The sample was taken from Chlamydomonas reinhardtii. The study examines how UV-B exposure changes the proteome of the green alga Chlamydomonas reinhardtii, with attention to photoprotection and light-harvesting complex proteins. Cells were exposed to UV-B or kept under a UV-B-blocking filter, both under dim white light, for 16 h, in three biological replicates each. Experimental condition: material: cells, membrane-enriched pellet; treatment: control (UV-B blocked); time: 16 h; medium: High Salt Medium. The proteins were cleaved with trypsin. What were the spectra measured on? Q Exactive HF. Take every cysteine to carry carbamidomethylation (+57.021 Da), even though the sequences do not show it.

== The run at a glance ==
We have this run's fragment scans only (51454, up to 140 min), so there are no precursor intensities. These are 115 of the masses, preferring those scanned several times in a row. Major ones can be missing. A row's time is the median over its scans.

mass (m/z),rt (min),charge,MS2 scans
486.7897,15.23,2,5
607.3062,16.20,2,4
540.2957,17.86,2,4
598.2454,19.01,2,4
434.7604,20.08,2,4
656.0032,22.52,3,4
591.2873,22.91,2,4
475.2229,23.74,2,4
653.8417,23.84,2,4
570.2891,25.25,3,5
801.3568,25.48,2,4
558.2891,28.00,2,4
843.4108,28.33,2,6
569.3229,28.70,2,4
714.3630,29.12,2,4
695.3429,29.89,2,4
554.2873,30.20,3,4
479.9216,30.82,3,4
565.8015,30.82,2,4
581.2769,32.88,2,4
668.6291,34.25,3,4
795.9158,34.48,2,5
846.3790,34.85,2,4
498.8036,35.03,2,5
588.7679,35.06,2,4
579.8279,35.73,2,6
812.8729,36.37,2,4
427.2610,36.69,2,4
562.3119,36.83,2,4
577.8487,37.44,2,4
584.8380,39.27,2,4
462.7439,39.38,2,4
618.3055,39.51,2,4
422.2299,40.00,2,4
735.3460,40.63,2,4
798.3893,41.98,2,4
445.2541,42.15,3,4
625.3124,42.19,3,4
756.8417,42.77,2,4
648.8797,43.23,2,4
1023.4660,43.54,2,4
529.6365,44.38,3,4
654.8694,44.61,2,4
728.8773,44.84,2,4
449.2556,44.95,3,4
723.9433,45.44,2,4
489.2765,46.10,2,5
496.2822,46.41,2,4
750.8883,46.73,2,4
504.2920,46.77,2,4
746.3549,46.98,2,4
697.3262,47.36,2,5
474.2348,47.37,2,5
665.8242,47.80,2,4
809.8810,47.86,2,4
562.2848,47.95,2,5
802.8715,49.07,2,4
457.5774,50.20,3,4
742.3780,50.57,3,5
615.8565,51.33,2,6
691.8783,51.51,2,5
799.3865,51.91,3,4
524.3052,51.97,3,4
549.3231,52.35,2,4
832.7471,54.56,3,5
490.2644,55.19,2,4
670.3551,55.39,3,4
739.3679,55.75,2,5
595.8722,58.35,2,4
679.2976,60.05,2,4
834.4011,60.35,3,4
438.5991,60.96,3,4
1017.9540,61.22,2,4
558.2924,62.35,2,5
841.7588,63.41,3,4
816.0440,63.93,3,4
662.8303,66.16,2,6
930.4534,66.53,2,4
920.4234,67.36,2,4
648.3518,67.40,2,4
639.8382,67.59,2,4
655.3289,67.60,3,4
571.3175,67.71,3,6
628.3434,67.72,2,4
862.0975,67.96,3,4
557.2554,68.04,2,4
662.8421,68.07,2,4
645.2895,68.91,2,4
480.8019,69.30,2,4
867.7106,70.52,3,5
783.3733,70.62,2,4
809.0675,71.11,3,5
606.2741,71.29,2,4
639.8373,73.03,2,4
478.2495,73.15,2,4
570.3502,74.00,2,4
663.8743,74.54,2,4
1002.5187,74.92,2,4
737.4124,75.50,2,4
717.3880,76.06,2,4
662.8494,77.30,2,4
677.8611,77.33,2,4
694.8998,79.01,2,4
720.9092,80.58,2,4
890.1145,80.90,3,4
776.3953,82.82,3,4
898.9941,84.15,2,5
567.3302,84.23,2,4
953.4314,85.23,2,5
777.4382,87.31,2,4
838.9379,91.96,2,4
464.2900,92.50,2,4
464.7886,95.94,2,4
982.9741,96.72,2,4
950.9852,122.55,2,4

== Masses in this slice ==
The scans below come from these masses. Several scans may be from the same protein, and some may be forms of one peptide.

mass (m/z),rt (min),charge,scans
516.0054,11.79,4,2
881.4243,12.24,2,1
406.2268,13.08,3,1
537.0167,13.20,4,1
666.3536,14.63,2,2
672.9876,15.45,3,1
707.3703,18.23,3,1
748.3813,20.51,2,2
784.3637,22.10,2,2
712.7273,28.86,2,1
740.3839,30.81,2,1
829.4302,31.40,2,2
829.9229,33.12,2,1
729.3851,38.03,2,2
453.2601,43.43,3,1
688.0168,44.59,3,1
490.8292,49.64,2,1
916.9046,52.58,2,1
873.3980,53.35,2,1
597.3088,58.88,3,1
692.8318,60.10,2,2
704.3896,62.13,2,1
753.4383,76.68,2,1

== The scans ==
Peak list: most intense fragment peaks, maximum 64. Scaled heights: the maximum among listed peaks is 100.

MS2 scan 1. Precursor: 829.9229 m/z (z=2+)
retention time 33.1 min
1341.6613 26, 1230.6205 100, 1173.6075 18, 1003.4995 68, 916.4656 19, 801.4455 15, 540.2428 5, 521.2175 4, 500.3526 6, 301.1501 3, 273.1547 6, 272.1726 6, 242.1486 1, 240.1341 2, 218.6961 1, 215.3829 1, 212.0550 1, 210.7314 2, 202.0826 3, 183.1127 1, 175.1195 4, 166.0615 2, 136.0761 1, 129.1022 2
Candidates, best first:
  SGGVQGGLSN(+0.98)GEDIVIR, 0.99
Peak assignments: 175.1195 y1 | 500.3526 y4 | 801.4455 y7 | 916.4656 y8 | 1003.4995 y9 | 1173.6075 y11 | 1230.6205 y12 | 202.0826 b3 | 301.1501 b4 | 1341.6613 y13-NH3 | 273.1547 a4

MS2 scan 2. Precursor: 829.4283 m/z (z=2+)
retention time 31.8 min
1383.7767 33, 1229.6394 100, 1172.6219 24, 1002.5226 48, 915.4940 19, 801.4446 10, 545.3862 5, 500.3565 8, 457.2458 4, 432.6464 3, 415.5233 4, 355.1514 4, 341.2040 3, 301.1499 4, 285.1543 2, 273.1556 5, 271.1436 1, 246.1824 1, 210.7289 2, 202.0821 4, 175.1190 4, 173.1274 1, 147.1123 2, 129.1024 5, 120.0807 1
Compared with scan 1, the neutral mass is about 0.99 Da lighter. Shared peaks include scan 1's b3, b4, y1, y4 and y7. Shifted by that mass: that scan's y8 to 915.4940, y9 to 1002.5226, y11 to 1172.6219, y12 to 1229.6394.
Candidates, best first:
  SGGVQGGLSNGEDIVIR, 0.99
Peak assignments: 175.1190 y1 | 500.3565 y4 | 801.4446 y7 | 915.4940 y8 | 1002.5226 y9 | 1172.6219 y11 | 1229.6394 y12 | 202.0821 b3 | 301.1499 b4 | 273.1556 a4 | 285.1543 int(GVQ)

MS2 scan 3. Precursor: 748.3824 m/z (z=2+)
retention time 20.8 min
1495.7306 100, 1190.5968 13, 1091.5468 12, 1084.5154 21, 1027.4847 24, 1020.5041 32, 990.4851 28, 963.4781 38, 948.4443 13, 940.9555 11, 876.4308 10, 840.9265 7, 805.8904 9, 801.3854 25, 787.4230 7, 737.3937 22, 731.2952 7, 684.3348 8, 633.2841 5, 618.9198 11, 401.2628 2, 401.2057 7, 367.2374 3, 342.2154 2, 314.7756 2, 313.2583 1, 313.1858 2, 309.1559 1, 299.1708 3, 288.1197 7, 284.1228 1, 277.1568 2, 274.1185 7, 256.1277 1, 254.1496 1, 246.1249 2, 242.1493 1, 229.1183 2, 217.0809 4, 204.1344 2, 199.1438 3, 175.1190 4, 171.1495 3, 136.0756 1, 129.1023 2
Candidates, best first:
  AAVGLGPEPGM(+15.99)VPER, 0.90
Peak assignments: 175.1190 y1 | 801.3854 y7 | 1027.4847 y9 | 1084.5154 y10 | 242.1493 b3 | 299.1708 b4 | 737.3937 y7-CH4SO | 1020.5041 y10-CH4SO

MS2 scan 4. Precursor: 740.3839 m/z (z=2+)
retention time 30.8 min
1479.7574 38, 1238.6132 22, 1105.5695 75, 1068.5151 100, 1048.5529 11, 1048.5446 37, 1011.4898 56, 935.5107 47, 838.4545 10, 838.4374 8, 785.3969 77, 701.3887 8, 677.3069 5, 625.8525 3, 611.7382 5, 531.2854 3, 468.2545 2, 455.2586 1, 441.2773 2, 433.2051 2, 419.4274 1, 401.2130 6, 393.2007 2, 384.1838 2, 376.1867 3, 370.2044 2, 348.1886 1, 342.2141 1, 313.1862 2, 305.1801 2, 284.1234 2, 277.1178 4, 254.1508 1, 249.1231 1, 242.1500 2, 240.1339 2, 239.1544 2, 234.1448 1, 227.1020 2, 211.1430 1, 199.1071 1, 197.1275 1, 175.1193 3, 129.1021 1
Compared with scan 3, the neutral mass is about 16.00 Da lighter. Recurring here: scan 3's b3 and y1. Moved by the same mass: scan 3's y7 to 785.3969, y9 to 1011.4898, y10 to 1068.5151.
Candidates, best first:
  AAVGLGPEPGMVPER, 0.90
Peak assignments: 175.1193 y1 | 401.2130 y3 | 785.3969 y7 | 393.2007 y7++ | 1011.4898 y9 | 1068.5151 y10 | 1238.6132 y12 | 242.1500 b3 | 384.1838 y3-NH3 | 1479.7574 p | 197.1275 int(VP) | 199.1071 int(PE-CO) | 227.1020 int(PE) | 284.1234 int(GPE)

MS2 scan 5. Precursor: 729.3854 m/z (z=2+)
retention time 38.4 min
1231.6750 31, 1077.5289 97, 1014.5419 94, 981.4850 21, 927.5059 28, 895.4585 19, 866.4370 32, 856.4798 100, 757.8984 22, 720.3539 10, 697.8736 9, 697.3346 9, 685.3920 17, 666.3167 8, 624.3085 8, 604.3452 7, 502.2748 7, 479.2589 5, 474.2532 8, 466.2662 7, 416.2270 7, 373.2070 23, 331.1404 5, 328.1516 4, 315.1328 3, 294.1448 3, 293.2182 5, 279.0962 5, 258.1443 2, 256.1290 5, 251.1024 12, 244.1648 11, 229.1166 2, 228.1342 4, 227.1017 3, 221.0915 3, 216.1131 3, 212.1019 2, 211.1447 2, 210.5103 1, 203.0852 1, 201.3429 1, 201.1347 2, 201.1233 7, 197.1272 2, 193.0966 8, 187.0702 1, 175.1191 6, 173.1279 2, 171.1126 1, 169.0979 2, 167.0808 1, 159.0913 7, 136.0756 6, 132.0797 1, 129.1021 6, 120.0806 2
Candidates, best first:
  LSGWSAPATLTPEK, 0.99
Peak assignments: 373.2070 y3 | 474.2532 y4 | 856.4798 y8 | 927.5059 y9 | 1014.5419 y10 | 201.1233 b2 | 258.1443 b3 | 129.1021 y1-H2O | 173.1279 a2 | 256.1290 int(SAP) | 328.1516 int(TPE) | 331.1404 int(SGW) | 159.0913 immonium W

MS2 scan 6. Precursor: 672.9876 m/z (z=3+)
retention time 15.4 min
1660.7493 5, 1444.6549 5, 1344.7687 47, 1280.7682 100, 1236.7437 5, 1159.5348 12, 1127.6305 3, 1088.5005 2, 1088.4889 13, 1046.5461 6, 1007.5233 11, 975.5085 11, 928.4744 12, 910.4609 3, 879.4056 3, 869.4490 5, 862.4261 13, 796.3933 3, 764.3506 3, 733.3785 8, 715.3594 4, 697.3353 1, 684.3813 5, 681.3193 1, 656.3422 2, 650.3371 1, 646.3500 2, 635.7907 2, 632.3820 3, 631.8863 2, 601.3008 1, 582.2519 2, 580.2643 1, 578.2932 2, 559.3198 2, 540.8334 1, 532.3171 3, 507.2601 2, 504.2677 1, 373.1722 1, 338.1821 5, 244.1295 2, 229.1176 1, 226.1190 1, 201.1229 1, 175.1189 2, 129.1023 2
Candidates, best first:
  AATLSEGVEACGGVHATCVK, 0.90
Peak assignments: 507.2601 y4 | 578.2932 y5 | 715.3594 y6 | 928.4744 y9 | 1088.5005 y10 | 1159.5348 y11 | 580.2643 y11++ | 1444.6549 y14 | 1660.7493 y16 | 244.1295 b3 | 129.1023 y1-H2O | 697.3353 y6-H2O | 910.4609 y9-H2O | 635.7907 y12-H2O++ | 226.1190 b3-H2O

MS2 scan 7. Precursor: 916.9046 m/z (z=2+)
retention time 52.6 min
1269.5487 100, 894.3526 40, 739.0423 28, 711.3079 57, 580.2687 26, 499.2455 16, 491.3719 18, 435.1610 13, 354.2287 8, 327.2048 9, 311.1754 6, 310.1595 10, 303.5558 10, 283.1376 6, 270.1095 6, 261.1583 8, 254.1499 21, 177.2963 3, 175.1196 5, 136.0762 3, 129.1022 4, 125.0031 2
Candidates, best first:
  GTLEYGDATDVMGDFNK, 0.90
Peak assignments: 261.1583 y2 | 580.2687 y5 | 711.3079 y6 | 1269.5487 y12 | 129.1022 y1-H2O | 254.1499 b3-H2O | 136.0762 immonium Y

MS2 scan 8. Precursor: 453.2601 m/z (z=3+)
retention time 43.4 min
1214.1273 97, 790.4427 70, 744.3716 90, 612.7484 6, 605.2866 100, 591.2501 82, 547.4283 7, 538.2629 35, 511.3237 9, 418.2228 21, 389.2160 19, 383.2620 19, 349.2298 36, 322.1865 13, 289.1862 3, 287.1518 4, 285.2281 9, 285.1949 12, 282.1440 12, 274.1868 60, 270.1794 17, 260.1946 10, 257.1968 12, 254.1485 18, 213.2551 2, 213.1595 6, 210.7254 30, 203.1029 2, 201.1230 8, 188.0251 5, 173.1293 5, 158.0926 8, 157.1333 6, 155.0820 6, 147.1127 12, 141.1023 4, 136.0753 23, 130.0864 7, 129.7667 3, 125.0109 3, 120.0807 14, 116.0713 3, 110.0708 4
Candidates, best first:
  VAVIVATVTDDVR, 0.90
Peak assignments: 274.1868 y2 | 389.2160 y3 | 605.2866 y5 | 270.1794 b3 | 383.2620 b4 | 158.0926 y1-NH3

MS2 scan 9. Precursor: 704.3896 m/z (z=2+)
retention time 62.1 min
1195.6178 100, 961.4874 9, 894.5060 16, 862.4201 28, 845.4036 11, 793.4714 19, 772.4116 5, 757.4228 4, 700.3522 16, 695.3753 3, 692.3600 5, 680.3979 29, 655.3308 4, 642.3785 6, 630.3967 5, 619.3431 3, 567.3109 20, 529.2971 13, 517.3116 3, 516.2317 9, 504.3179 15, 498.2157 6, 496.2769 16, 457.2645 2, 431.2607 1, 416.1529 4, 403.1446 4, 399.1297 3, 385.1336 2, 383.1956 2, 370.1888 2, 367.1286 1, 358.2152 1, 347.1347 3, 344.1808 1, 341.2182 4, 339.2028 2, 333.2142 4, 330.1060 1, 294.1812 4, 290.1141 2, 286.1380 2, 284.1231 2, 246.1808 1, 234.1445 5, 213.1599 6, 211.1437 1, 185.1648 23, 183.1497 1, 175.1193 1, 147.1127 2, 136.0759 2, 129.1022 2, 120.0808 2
Candidates, best first:
  VIGDTEILAYVSK, 0.99
Peak assignments: 147.1127 y1 | 234.1445 y2 | 333.2142 y3 | 496.2769 y4 | 567.3109 y5 | 680.3979 y6 | 1195.6178 y11 | 213.1599 b2 | 129.1022 y1-H2O | 185.1648 a2 | 286.1380 int(IGD) | 344.1808 int(TEI) | 403.1446 int(GDTE) | 457.2645 int(TEIL) | 136.0759 immonium Y

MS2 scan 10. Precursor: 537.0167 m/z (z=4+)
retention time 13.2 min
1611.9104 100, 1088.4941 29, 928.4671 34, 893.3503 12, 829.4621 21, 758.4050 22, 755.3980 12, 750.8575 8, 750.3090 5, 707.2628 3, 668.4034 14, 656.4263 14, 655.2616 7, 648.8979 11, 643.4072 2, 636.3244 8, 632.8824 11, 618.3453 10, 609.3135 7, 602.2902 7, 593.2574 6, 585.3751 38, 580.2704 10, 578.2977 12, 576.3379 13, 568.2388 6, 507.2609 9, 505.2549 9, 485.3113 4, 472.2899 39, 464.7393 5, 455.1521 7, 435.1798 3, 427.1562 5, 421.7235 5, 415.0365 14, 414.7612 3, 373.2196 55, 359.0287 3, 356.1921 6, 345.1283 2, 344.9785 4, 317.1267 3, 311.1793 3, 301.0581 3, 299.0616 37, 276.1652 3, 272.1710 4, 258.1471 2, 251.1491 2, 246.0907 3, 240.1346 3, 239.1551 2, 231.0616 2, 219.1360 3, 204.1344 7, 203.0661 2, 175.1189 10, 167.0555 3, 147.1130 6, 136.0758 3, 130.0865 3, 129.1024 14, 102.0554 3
Relative to scan 6, this peptide measures about 128.10 Da heavier. Shared peaks include that scan's y4, y5, y9, y10 and y11++.
Candidates, best first:
  KAATLSEGVEACGGVHATCVK, 0.90
Peak assignments: 147.1130 y1 | 507.2609 y4 | 578.2977 y5 | 928.4671 y9 | 464.7393 y9++ | 1088.4941 y10 | 580.2704 y11++ | 485.3113 b5 | 758.4050 b8 | 129.1024 y1-H2O | 130.0865 y1-NH3 | 102.0554 immonium E
Looks chimeric with: SDM(+15.99)KNDANELVPTR (3+, m/z 535.92): 175.1189 y1 | 203.0661 b2 | 276.1652 y2 | 373.2196 y3 | 472.2899 y4 | 585.3751 y5 | 707.2628 b6

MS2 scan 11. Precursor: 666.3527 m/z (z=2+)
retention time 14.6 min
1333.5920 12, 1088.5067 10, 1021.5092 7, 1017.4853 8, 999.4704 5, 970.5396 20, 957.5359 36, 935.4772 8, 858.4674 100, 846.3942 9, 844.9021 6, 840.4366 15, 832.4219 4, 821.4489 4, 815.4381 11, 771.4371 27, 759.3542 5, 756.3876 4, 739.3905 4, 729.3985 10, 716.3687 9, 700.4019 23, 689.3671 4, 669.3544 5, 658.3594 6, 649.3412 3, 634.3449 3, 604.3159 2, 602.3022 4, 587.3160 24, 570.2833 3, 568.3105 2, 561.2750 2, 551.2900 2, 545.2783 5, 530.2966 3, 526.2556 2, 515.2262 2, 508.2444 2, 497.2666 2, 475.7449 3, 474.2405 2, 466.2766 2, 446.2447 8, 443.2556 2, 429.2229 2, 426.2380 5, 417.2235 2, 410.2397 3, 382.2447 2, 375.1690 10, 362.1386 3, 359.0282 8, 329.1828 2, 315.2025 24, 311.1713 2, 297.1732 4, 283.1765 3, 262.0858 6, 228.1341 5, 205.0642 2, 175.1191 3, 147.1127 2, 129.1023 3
Candidates, best first:
  LGGM(+15.99)VSALGSQPAK, 0.99
Peak assignments: 147.1127 y1 | 315.2025 y3 | 443.2556 y4 | 530.2966 y5 | 587.3160 y6 | 700.4019 y7 | 771.4371 y8 | 858.4674 y9 | 957.5359 y10 | 228.1341 b3 | 375.1690 b4 | 474.2405 b5 | 561.2750 b6 | 129.1023 y1-H2O | 426.2380 y4-NH3 | 570.2833 y6-NH3 | 311.1713 b4-CH4SO | 410.2397 b5-CH4SO | 568.3105 b7-CH4SO | 446.2447 a5 | 205.0642 int(GM(+15.99)) | 262.0858 int(GGM(+15.99)) | 329.1828 int(SALG)

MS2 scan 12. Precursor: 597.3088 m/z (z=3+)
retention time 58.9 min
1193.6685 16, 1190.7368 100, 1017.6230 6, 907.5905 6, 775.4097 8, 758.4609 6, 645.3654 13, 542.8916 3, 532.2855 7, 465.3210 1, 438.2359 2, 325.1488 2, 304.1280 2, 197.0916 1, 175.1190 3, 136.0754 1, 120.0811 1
Candidates, best first:
  TASPTSAVDAMLLQQTR, 0.90
Peak assignments: 175.1190 y1 | 532.2855 y4 | 645.3654 y5 | 758.4609 y6

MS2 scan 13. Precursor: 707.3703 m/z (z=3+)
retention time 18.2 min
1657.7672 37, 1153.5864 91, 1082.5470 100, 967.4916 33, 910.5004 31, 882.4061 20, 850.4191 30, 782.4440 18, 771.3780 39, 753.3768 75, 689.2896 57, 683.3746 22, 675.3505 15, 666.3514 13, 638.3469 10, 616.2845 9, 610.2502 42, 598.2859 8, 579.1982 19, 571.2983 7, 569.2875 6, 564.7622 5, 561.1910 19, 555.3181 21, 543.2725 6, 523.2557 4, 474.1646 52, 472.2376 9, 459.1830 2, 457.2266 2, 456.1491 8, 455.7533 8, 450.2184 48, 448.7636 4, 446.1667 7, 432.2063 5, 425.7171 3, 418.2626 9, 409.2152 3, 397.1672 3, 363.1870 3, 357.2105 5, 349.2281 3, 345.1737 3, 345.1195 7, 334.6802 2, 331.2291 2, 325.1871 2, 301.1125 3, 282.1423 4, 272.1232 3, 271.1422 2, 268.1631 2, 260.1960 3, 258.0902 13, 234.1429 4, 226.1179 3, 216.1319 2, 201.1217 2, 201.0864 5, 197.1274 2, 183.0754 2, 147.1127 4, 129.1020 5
Candidates, best first:
  EAVDKLDPVAGDGAVQHSAIK, 0.99
Peak assignments: 147.1127 y1 | 260.1960 y2 | 331.2291 y3 | 418.2626 y4 | 555.3181 y5 | 683.3746 y6 | 782.4440 y7 | 910.5004 y9 | 455.7533 y9++ | 1082.5470 y11 | 1153.5864 y12 | 675.3505 y14++ | 201.0864 b2 | 543.2725 b5 | 771.3780 b7 | 967.4916 b9 | 129.1020 y1-H2O | 201.1217 y4-NH3++ | 666.3514 y6-NH3 | 183.0754 b2-H2O | 282.1423 b3-H2O | 397.1672 b4-H2O | 638.3469 b6-H2O | 753.3768 b7-H2O | 850.4191 b8-H2O | 425.7171 b8-H2O++ | 197.1274 int(PV) | 268.1631 int(PVA) | 301.1125 int(AGDG) | 357.2105 int(DKL) | 409.2152 int(HSAI) | 472.2376 int(DKLD)

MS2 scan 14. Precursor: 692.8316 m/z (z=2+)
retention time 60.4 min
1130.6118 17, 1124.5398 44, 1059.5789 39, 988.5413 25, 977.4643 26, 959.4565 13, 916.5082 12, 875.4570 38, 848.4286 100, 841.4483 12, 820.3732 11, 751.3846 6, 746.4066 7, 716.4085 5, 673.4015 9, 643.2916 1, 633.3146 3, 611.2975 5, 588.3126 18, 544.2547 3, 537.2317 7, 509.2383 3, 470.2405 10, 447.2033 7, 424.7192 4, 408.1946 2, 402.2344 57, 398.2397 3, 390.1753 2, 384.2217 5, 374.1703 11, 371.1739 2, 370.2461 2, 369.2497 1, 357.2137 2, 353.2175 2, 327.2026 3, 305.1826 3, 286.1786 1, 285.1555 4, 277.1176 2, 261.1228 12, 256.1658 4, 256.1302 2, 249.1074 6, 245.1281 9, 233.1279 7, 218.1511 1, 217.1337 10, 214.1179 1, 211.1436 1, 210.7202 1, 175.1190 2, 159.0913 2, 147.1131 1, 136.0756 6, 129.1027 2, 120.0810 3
Candidates, best first:
  YPFEPYWPSAK, 0.99
Peak assignments: 147.1131 y1 | 218.1511 y2 | 305.1826 y3 | 402.2344 y4 | 588.3126 y5 | 751.3846 y6 | 848.4286 y7 | 424.7192 y7++ | 977.4643 y8 | 1124.5398 y9 | 611.2975 y10++ | 261.1228 b2 | 408.1946 b3 | 537.2317 b4 | 129.1027 y1-H2O | 384.2217 y4-H2O | 959.4565 y8-H2O | 390.1753 b3-H2O | 233.1279 a2 | 509.2383 a4 | 217.1337 int(PF-CO) | 245.1281 int(PF) | 256.1302 int(PSA) | 277.1176 int(FE) | 371.1739 int(WPS) | 374.1703 int(PFE) | 447.2033 int(PYW) | 544.2547 int(PYWP) | 120.0810 immonium F | 136.0756 immonium Y | 159.0913 immonium W

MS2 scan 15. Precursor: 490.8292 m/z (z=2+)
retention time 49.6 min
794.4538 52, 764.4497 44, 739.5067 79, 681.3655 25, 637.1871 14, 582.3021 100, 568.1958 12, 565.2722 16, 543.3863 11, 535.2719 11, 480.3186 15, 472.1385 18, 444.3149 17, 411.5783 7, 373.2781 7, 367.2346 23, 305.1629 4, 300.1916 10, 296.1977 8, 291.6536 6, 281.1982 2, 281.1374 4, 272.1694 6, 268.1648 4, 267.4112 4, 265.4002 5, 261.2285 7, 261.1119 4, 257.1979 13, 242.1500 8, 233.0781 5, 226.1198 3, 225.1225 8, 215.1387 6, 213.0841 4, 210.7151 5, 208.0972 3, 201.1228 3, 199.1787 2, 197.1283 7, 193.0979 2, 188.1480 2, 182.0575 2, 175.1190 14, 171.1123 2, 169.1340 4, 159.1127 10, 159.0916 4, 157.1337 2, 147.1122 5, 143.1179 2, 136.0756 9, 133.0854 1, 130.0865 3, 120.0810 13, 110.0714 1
Candidates, best first:
  LQPVVALLK, 0.99
Peak assignments: 147.1122 y1 | 373.2781 y3 | 444.3149 y4 | 543.3863 y5 | 739.5067 y7 | 242.1500 b2 | 130.0865 y1-NH3 | 225.1225 b2-NH3 | 296.1977 int(PVV) | 367.2346 int(PVVA) | 480.3186 int(PVVAL)
Looks chimeric with: SVLVPYFR (2+, m/z 490.78): 175.1190 y1 | 300.1916 b3 | 582.3021 y4 | 681.3655 y5 | 794.4538 y6

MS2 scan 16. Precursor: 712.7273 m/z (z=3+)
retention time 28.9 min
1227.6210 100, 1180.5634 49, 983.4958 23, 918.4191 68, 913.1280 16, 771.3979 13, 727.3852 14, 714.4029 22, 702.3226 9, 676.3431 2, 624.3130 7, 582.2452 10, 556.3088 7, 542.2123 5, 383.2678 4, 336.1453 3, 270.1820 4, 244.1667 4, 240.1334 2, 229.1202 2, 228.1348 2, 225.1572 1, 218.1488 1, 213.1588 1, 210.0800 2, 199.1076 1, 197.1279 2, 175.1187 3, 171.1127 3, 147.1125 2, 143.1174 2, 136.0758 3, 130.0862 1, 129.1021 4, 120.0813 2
Candidates, best first:
  VAVLVGNQKPVLPSEEETAR, 0.90
Peak assignments: 175.1187 y1 | 918.4191 y8 | 1227.6210 y11 | 171.1127 b2 | 270.1820 b3 | 383.2678 b4 | 143.1174 a2 | 197.1279 int(PV) | 213.1588 int(VL)

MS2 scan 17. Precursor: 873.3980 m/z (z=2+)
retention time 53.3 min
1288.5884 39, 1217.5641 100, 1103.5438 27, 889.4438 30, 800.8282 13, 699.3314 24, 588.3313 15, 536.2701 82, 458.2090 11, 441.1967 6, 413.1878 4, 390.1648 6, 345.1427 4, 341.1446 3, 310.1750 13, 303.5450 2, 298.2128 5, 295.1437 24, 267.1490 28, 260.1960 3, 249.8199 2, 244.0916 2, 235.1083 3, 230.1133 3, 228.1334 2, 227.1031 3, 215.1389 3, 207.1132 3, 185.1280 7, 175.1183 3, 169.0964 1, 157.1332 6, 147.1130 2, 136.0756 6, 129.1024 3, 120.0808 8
Candidates, best first:
  FFYASSACIYPEYK, 0.99
Peak assignments: 147.1130 y1 | 310.1750 y2 | 536.2701 y4 | 699.3314 y5 | 1217.5641 y10 | 1288.5884 y11 | 295.1437 b2 | 458.2090 b3 | 129.1024 y1-H2O | 267.1490 a2 | 207.1132 int(YA-CO) | 227.1031 int(PE) | 235.1083 int(YA) | 390.1648 int(YPE) | 120.0808 immonium F | 136.0756 immonium Y

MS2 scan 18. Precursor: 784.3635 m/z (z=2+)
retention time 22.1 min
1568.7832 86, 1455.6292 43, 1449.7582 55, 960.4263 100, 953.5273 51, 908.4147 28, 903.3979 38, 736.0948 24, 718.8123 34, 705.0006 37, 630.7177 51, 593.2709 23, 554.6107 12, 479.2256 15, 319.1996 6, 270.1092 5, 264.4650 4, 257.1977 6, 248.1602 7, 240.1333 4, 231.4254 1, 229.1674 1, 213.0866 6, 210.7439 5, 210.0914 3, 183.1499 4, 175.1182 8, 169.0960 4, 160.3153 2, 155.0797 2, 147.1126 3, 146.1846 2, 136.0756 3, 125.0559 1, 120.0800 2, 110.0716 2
Candidates, best first:
  IPDGPQGGGFYCATK, 0.99
Peak assignments: 147.1126 y1 | 248.1602 y2 | 319.1996 y3 | 479.2256 y4 | 903.3979 y8 | 960.4263 y9 | 593.2709 y11++ | 718.8123 y14-H2O++ | 908.4147 b10-H2O | 183.1499 a2 | 270.1092 int(PDG) | 120.0800 immonium F | 136.0756 immonium Y

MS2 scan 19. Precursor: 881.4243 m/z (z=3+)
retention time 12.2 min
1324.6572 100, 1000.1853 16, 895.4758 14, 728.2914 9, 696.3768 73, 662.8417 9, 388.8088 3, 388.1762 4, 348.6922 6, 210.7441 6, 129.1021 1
Candidates, best first:
  ASAGGAGASAAAGSSATAPSSSAAQPPQAQR via the M+1 peak, 0.60
Peak assignments: 696.3768 y6 | 348.6922 y6++ | 895.4758 y8 | 1324.6572 y13

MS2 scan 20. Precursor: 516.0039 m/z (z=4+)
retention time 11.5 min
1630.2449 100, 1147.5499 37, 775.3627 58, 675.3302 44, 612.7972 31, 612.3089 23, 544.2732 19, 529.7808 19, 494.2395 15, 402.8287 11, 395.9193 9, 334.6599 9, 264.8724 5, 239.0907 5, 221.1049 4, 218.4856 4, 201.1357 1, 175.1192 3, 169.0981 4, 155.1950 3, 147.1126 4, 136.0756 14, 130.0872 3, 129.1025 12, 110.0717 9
Candidates, best first:
  APRPNEQHGVHYYYTTK, 0.90
Peak assignments: 147.1126 y1 | 675.3302 y5 | 169.0981 b2 | 494.2395 b9++ | 612.3089 b11++ | 775.3627 b13++ | 129.1025 y1-H2O | 130.0872 y1-NH3 | 110.0717 immonium H | 136.0756 immonium Y

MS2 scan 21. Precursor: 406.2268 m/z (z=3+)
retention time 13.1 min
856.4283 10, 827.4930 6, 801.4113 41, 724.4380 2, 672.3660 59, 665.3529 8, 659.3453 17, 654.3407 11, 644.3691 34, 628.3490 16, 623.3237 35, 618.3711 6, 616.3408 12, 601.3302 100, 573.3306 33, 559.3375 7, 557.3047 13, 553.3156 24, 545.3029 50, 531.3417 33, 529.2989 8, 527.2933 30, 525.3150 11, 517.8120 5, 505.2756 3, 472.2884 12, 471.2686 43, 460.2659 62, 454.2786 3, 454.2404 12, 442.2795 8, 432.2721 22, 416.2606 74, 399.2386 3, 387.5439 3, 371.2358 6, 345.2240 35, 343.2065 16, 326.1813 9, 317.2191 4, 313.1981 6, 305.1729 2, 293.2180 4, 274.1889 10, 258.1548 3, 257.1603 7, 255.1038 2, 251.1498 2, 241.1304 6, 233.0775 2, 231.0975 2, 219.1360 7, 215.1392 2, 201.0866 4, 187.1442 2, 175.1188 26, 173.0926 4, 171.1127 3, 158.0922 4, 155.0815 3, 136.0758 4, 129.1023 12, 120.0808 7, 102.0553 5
Candidates, best first:
  TRLTEAEAAVR, 0.99
Peak assignments: 175.1188 y1 | 274.1889 y2 | 345.2240 y3 | 416.2606 y4 | 545.3029 y5 | 616.3408 y6 | 258.1548 b2 | 371.2358 b3 | 472.2884 b4 | 601.3302 b5 | 672.3660 b6 | 801.4113 b7 | 158.0922 y1-NH3 | 257.1603 y2-NH3 | 399.2386 y4-NH3 | 527.2933 y5-H2O | 241.1304 b2-NH3 | 454.2786 b4-H2O | 573.3306 a5 | 644.3691 a6 | 171.1127 int(AV) | 173.0926 int(EA-CO) | 187.1442 int(LT-CO) | 201.0866 int(EA) | 215.1392 int(LT) | 231.0975 int(TE) | 102.0553 immonium E

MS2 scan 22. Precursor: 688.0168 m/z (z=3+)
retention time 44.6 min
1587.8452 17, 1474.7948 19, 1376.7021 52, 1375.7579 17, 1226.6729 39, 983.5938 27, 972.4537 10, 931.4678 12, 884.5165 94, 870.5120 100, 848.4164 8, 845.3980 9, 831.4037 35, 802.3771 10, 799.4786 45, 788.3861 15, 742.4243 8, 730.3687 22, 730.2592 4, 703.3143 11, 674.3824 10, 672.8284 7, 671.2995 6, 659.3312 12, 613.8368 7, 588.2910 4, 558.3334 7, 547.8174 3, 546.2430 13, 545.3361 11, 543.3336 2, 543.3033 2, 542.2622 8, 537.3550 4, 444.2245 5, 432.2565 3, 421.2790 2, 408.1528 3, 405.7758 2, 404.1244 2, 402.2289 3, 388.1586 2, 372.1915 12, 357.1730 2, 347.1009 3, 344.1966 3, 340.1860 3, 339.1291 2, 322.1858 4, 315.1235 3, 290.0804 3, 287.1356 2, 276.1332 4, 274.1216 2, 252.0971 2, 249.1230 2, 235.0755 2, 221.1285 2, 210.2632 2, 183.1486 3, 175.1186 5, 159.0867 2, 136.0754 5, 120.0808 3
Candidates, best first:
  AGGECLTFDQLALQRPTGK, 0.90
Peak assignments: 402.2289 y4 | 558.3334 y5 | 799.4786 y7 | 870.5120 y8 | 983.5938 y9 | 1226.6729 y11 | 613.8368 y11++ | 1474.7948 y13 | 315.1235 b4 | 547.8174 y10-NH3++ | 287.1356 a4 | 347.1009 int(GEC) | 357.1730 int(DQL) | 404.1244 int(GGEC) | 120.0808 immonium F
Looks chimeric with: YSHSTIVQTSAPIELGSLR (3+, m/z 687.03): 175.1186 y1 | 388.1586 b3 | 432.2565 y4 | 545.3361 y5 | 674.3824 y6 | 788.3861 b7 | 884.5165 y8

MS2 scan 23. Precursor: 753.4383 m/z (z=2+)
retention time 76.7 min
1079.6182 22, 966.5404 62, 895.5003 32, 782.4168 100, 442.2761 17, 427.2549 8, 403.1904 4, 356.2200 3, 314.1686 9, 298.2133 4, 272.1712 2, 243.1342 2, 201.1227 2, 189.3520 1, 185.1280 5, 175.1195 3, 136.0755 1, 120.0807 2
Candidates, best first:
  ALELLALPQDGLPR, 0.99
Peak assignments: 175.1195 y1 | 272.1712 y2 | 442.2761 y4 | 782.4168 y7 | 895.5003 y8 | 966.5404 y9 | 1079.6182 y10 | 185.1280 b2 | 314.1686 b3 | 427.2549 b4 | 243.1342 int(LE) | 298.2133 int(LLA) | 356.2200 int(LEL)

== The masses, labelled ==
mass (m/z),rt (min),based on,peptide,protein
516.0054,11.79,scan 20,APRPNEQHGVHYYYTTK,Guanylate kinase 1 (A0A2K3DEF1)
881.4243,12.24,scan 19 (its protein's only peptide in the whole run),ASAGGAGASAAAGSSATAPSSSAAQPPQAQR via the M+1 peak (uncertain),"RING-type domain-containing protein (A0A2K3D986), if the peptide is right (rests on one peptide)"
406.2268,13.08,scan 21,TRLTEAEAAVR,Uncharacterized protein (A0A2K3CS95)
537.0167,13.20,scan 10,KAATLSEGVEACGGVHATCVK,Uncharacterized protein (A0A2K3CS95)
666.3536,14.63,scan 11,LGGM(+15.99)VSALGSQPAK,Uncharacterized protein (A0A2K3CS95)
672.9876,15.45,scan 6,AATLSEGVEACGGVHATCVK,Uncharacterized protein (A0A2K3CS95)
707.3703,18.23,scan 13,EAVDKLDPVAGDGAVQHSAIK,Uncharacterized protein (A0A2K3CS95)
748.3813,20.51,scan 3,AAVGLGPEPGM(+15.99)VPER,Guanylate kinase 1 (A0A2K3DEF1)
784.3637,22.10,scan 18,IPDGPQGGGFYCATK,Guanylate kinase 1 (A0A2K3DEF1)
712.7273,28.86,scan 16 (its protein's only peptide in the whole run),VAVLVGNQKPVLPSEEETAR,Uncharacterized protein (A0A2K3CZF7) (rests on one peptide)
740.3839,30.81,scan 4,AAVGLGPEPGMVPER,Guanylate kinase 1 (A0A2K3DEF1)
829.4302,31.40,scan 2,SGGVQGGLSNGEDIVIR,Chorismate synthase (A0A2K3DVB7)
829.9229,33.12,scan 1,SGGVQGGLSN(+0.98)GEDIVIR,Chorismate synthase (A0A2K3DVB7)
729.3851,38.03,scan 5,LSGWSAPATLTPEK,Autolysin (P31178)
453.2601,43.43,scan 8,VAVIVATVTDDVR,Large ribosomal subunit protein uL15/eL18 domain-containing protein (A8IKZ2)
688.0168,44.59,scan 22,AGGECLTFDQLALQRPTGK,Large ribosomal subunit protein uL15/eL18 domain-containing protein (A8IKZ2)
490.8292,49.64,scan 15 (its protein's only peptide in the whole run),LQPVVALLK,DNA-directed RNA polymerases I and III subunit RPAC1 (A0A2K3DII1) (rests on one peptide)
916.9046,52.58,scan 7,GTLEYGDATDVMGDFNK,Autolysin (P31178)
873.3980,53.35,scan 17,FFYASSACIYPEYK,NAD-dependent epimerase/dehydratase domain-containing protein (A8HPS2)
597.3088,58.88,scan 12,TASPTSAVDAMLLQQTR,Uncharacterized protein (A0A2K3CS95)
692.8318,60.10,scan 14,YPFEPYWPSAK,NAD-dependent epimerase/dehydratase domain-containing protein (A8HPS2)
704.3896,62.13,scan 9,VIGDTEILAYVSK,Chorismate synthase (A0A2K3DVB7)
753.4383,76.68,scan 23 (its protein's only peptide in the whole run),ALELLALPQDGLPR,18S rRNA (Guanine-N(7))-methyltransferase (A0A2K3DES7) (rests on one peptide)

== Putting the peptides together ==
- Scans 1, 2 and 9: 2 peptides of Chorismate synthase (CHLRE_03g145747v5, A0A2K3DVB7). These scans cover residues 175-187 and 310-326 of its 411 residues.
- Scans 3, 4, 18 and 20: 3 peptides of Guanylate kinase 1 (CHLRE_09g394102v5, A0A2K3DEF1). These scans cover residues 82-98, 228-242 and 488-502 of its 592 residues.
- Scans 5 and 7: 2 peptides of Autolysin (P31178). These scans cover residues 207-220 and 410-426 of its 638 residues.
- Scans 6, 10, 11, 12, 13 and 21: 6 peptides of Uncharacterized protein (CHLRE_16g696000v5, A0A2K3CS95). These scans cover residues 183-193, 816-836, 915-949 and 1393-1409 of its 1493 residues.
- Scans 8 and 22: 2 peptides of Large ribosomal subunit protein uL15/eL18 domain-containing protein (CHLRE_12g512600v5, A8IKZ2). These scans cover residues 78-90 and 115-133 of its 187 residues.
- Scans 14 and 17: 2 peptides of NAD-dependent epimerase/dehydratase domain-containing protein (CHLRE_01g019250v5, A8HPS2). These scans cover residues 19-29 and 140-153 of its 384 residues.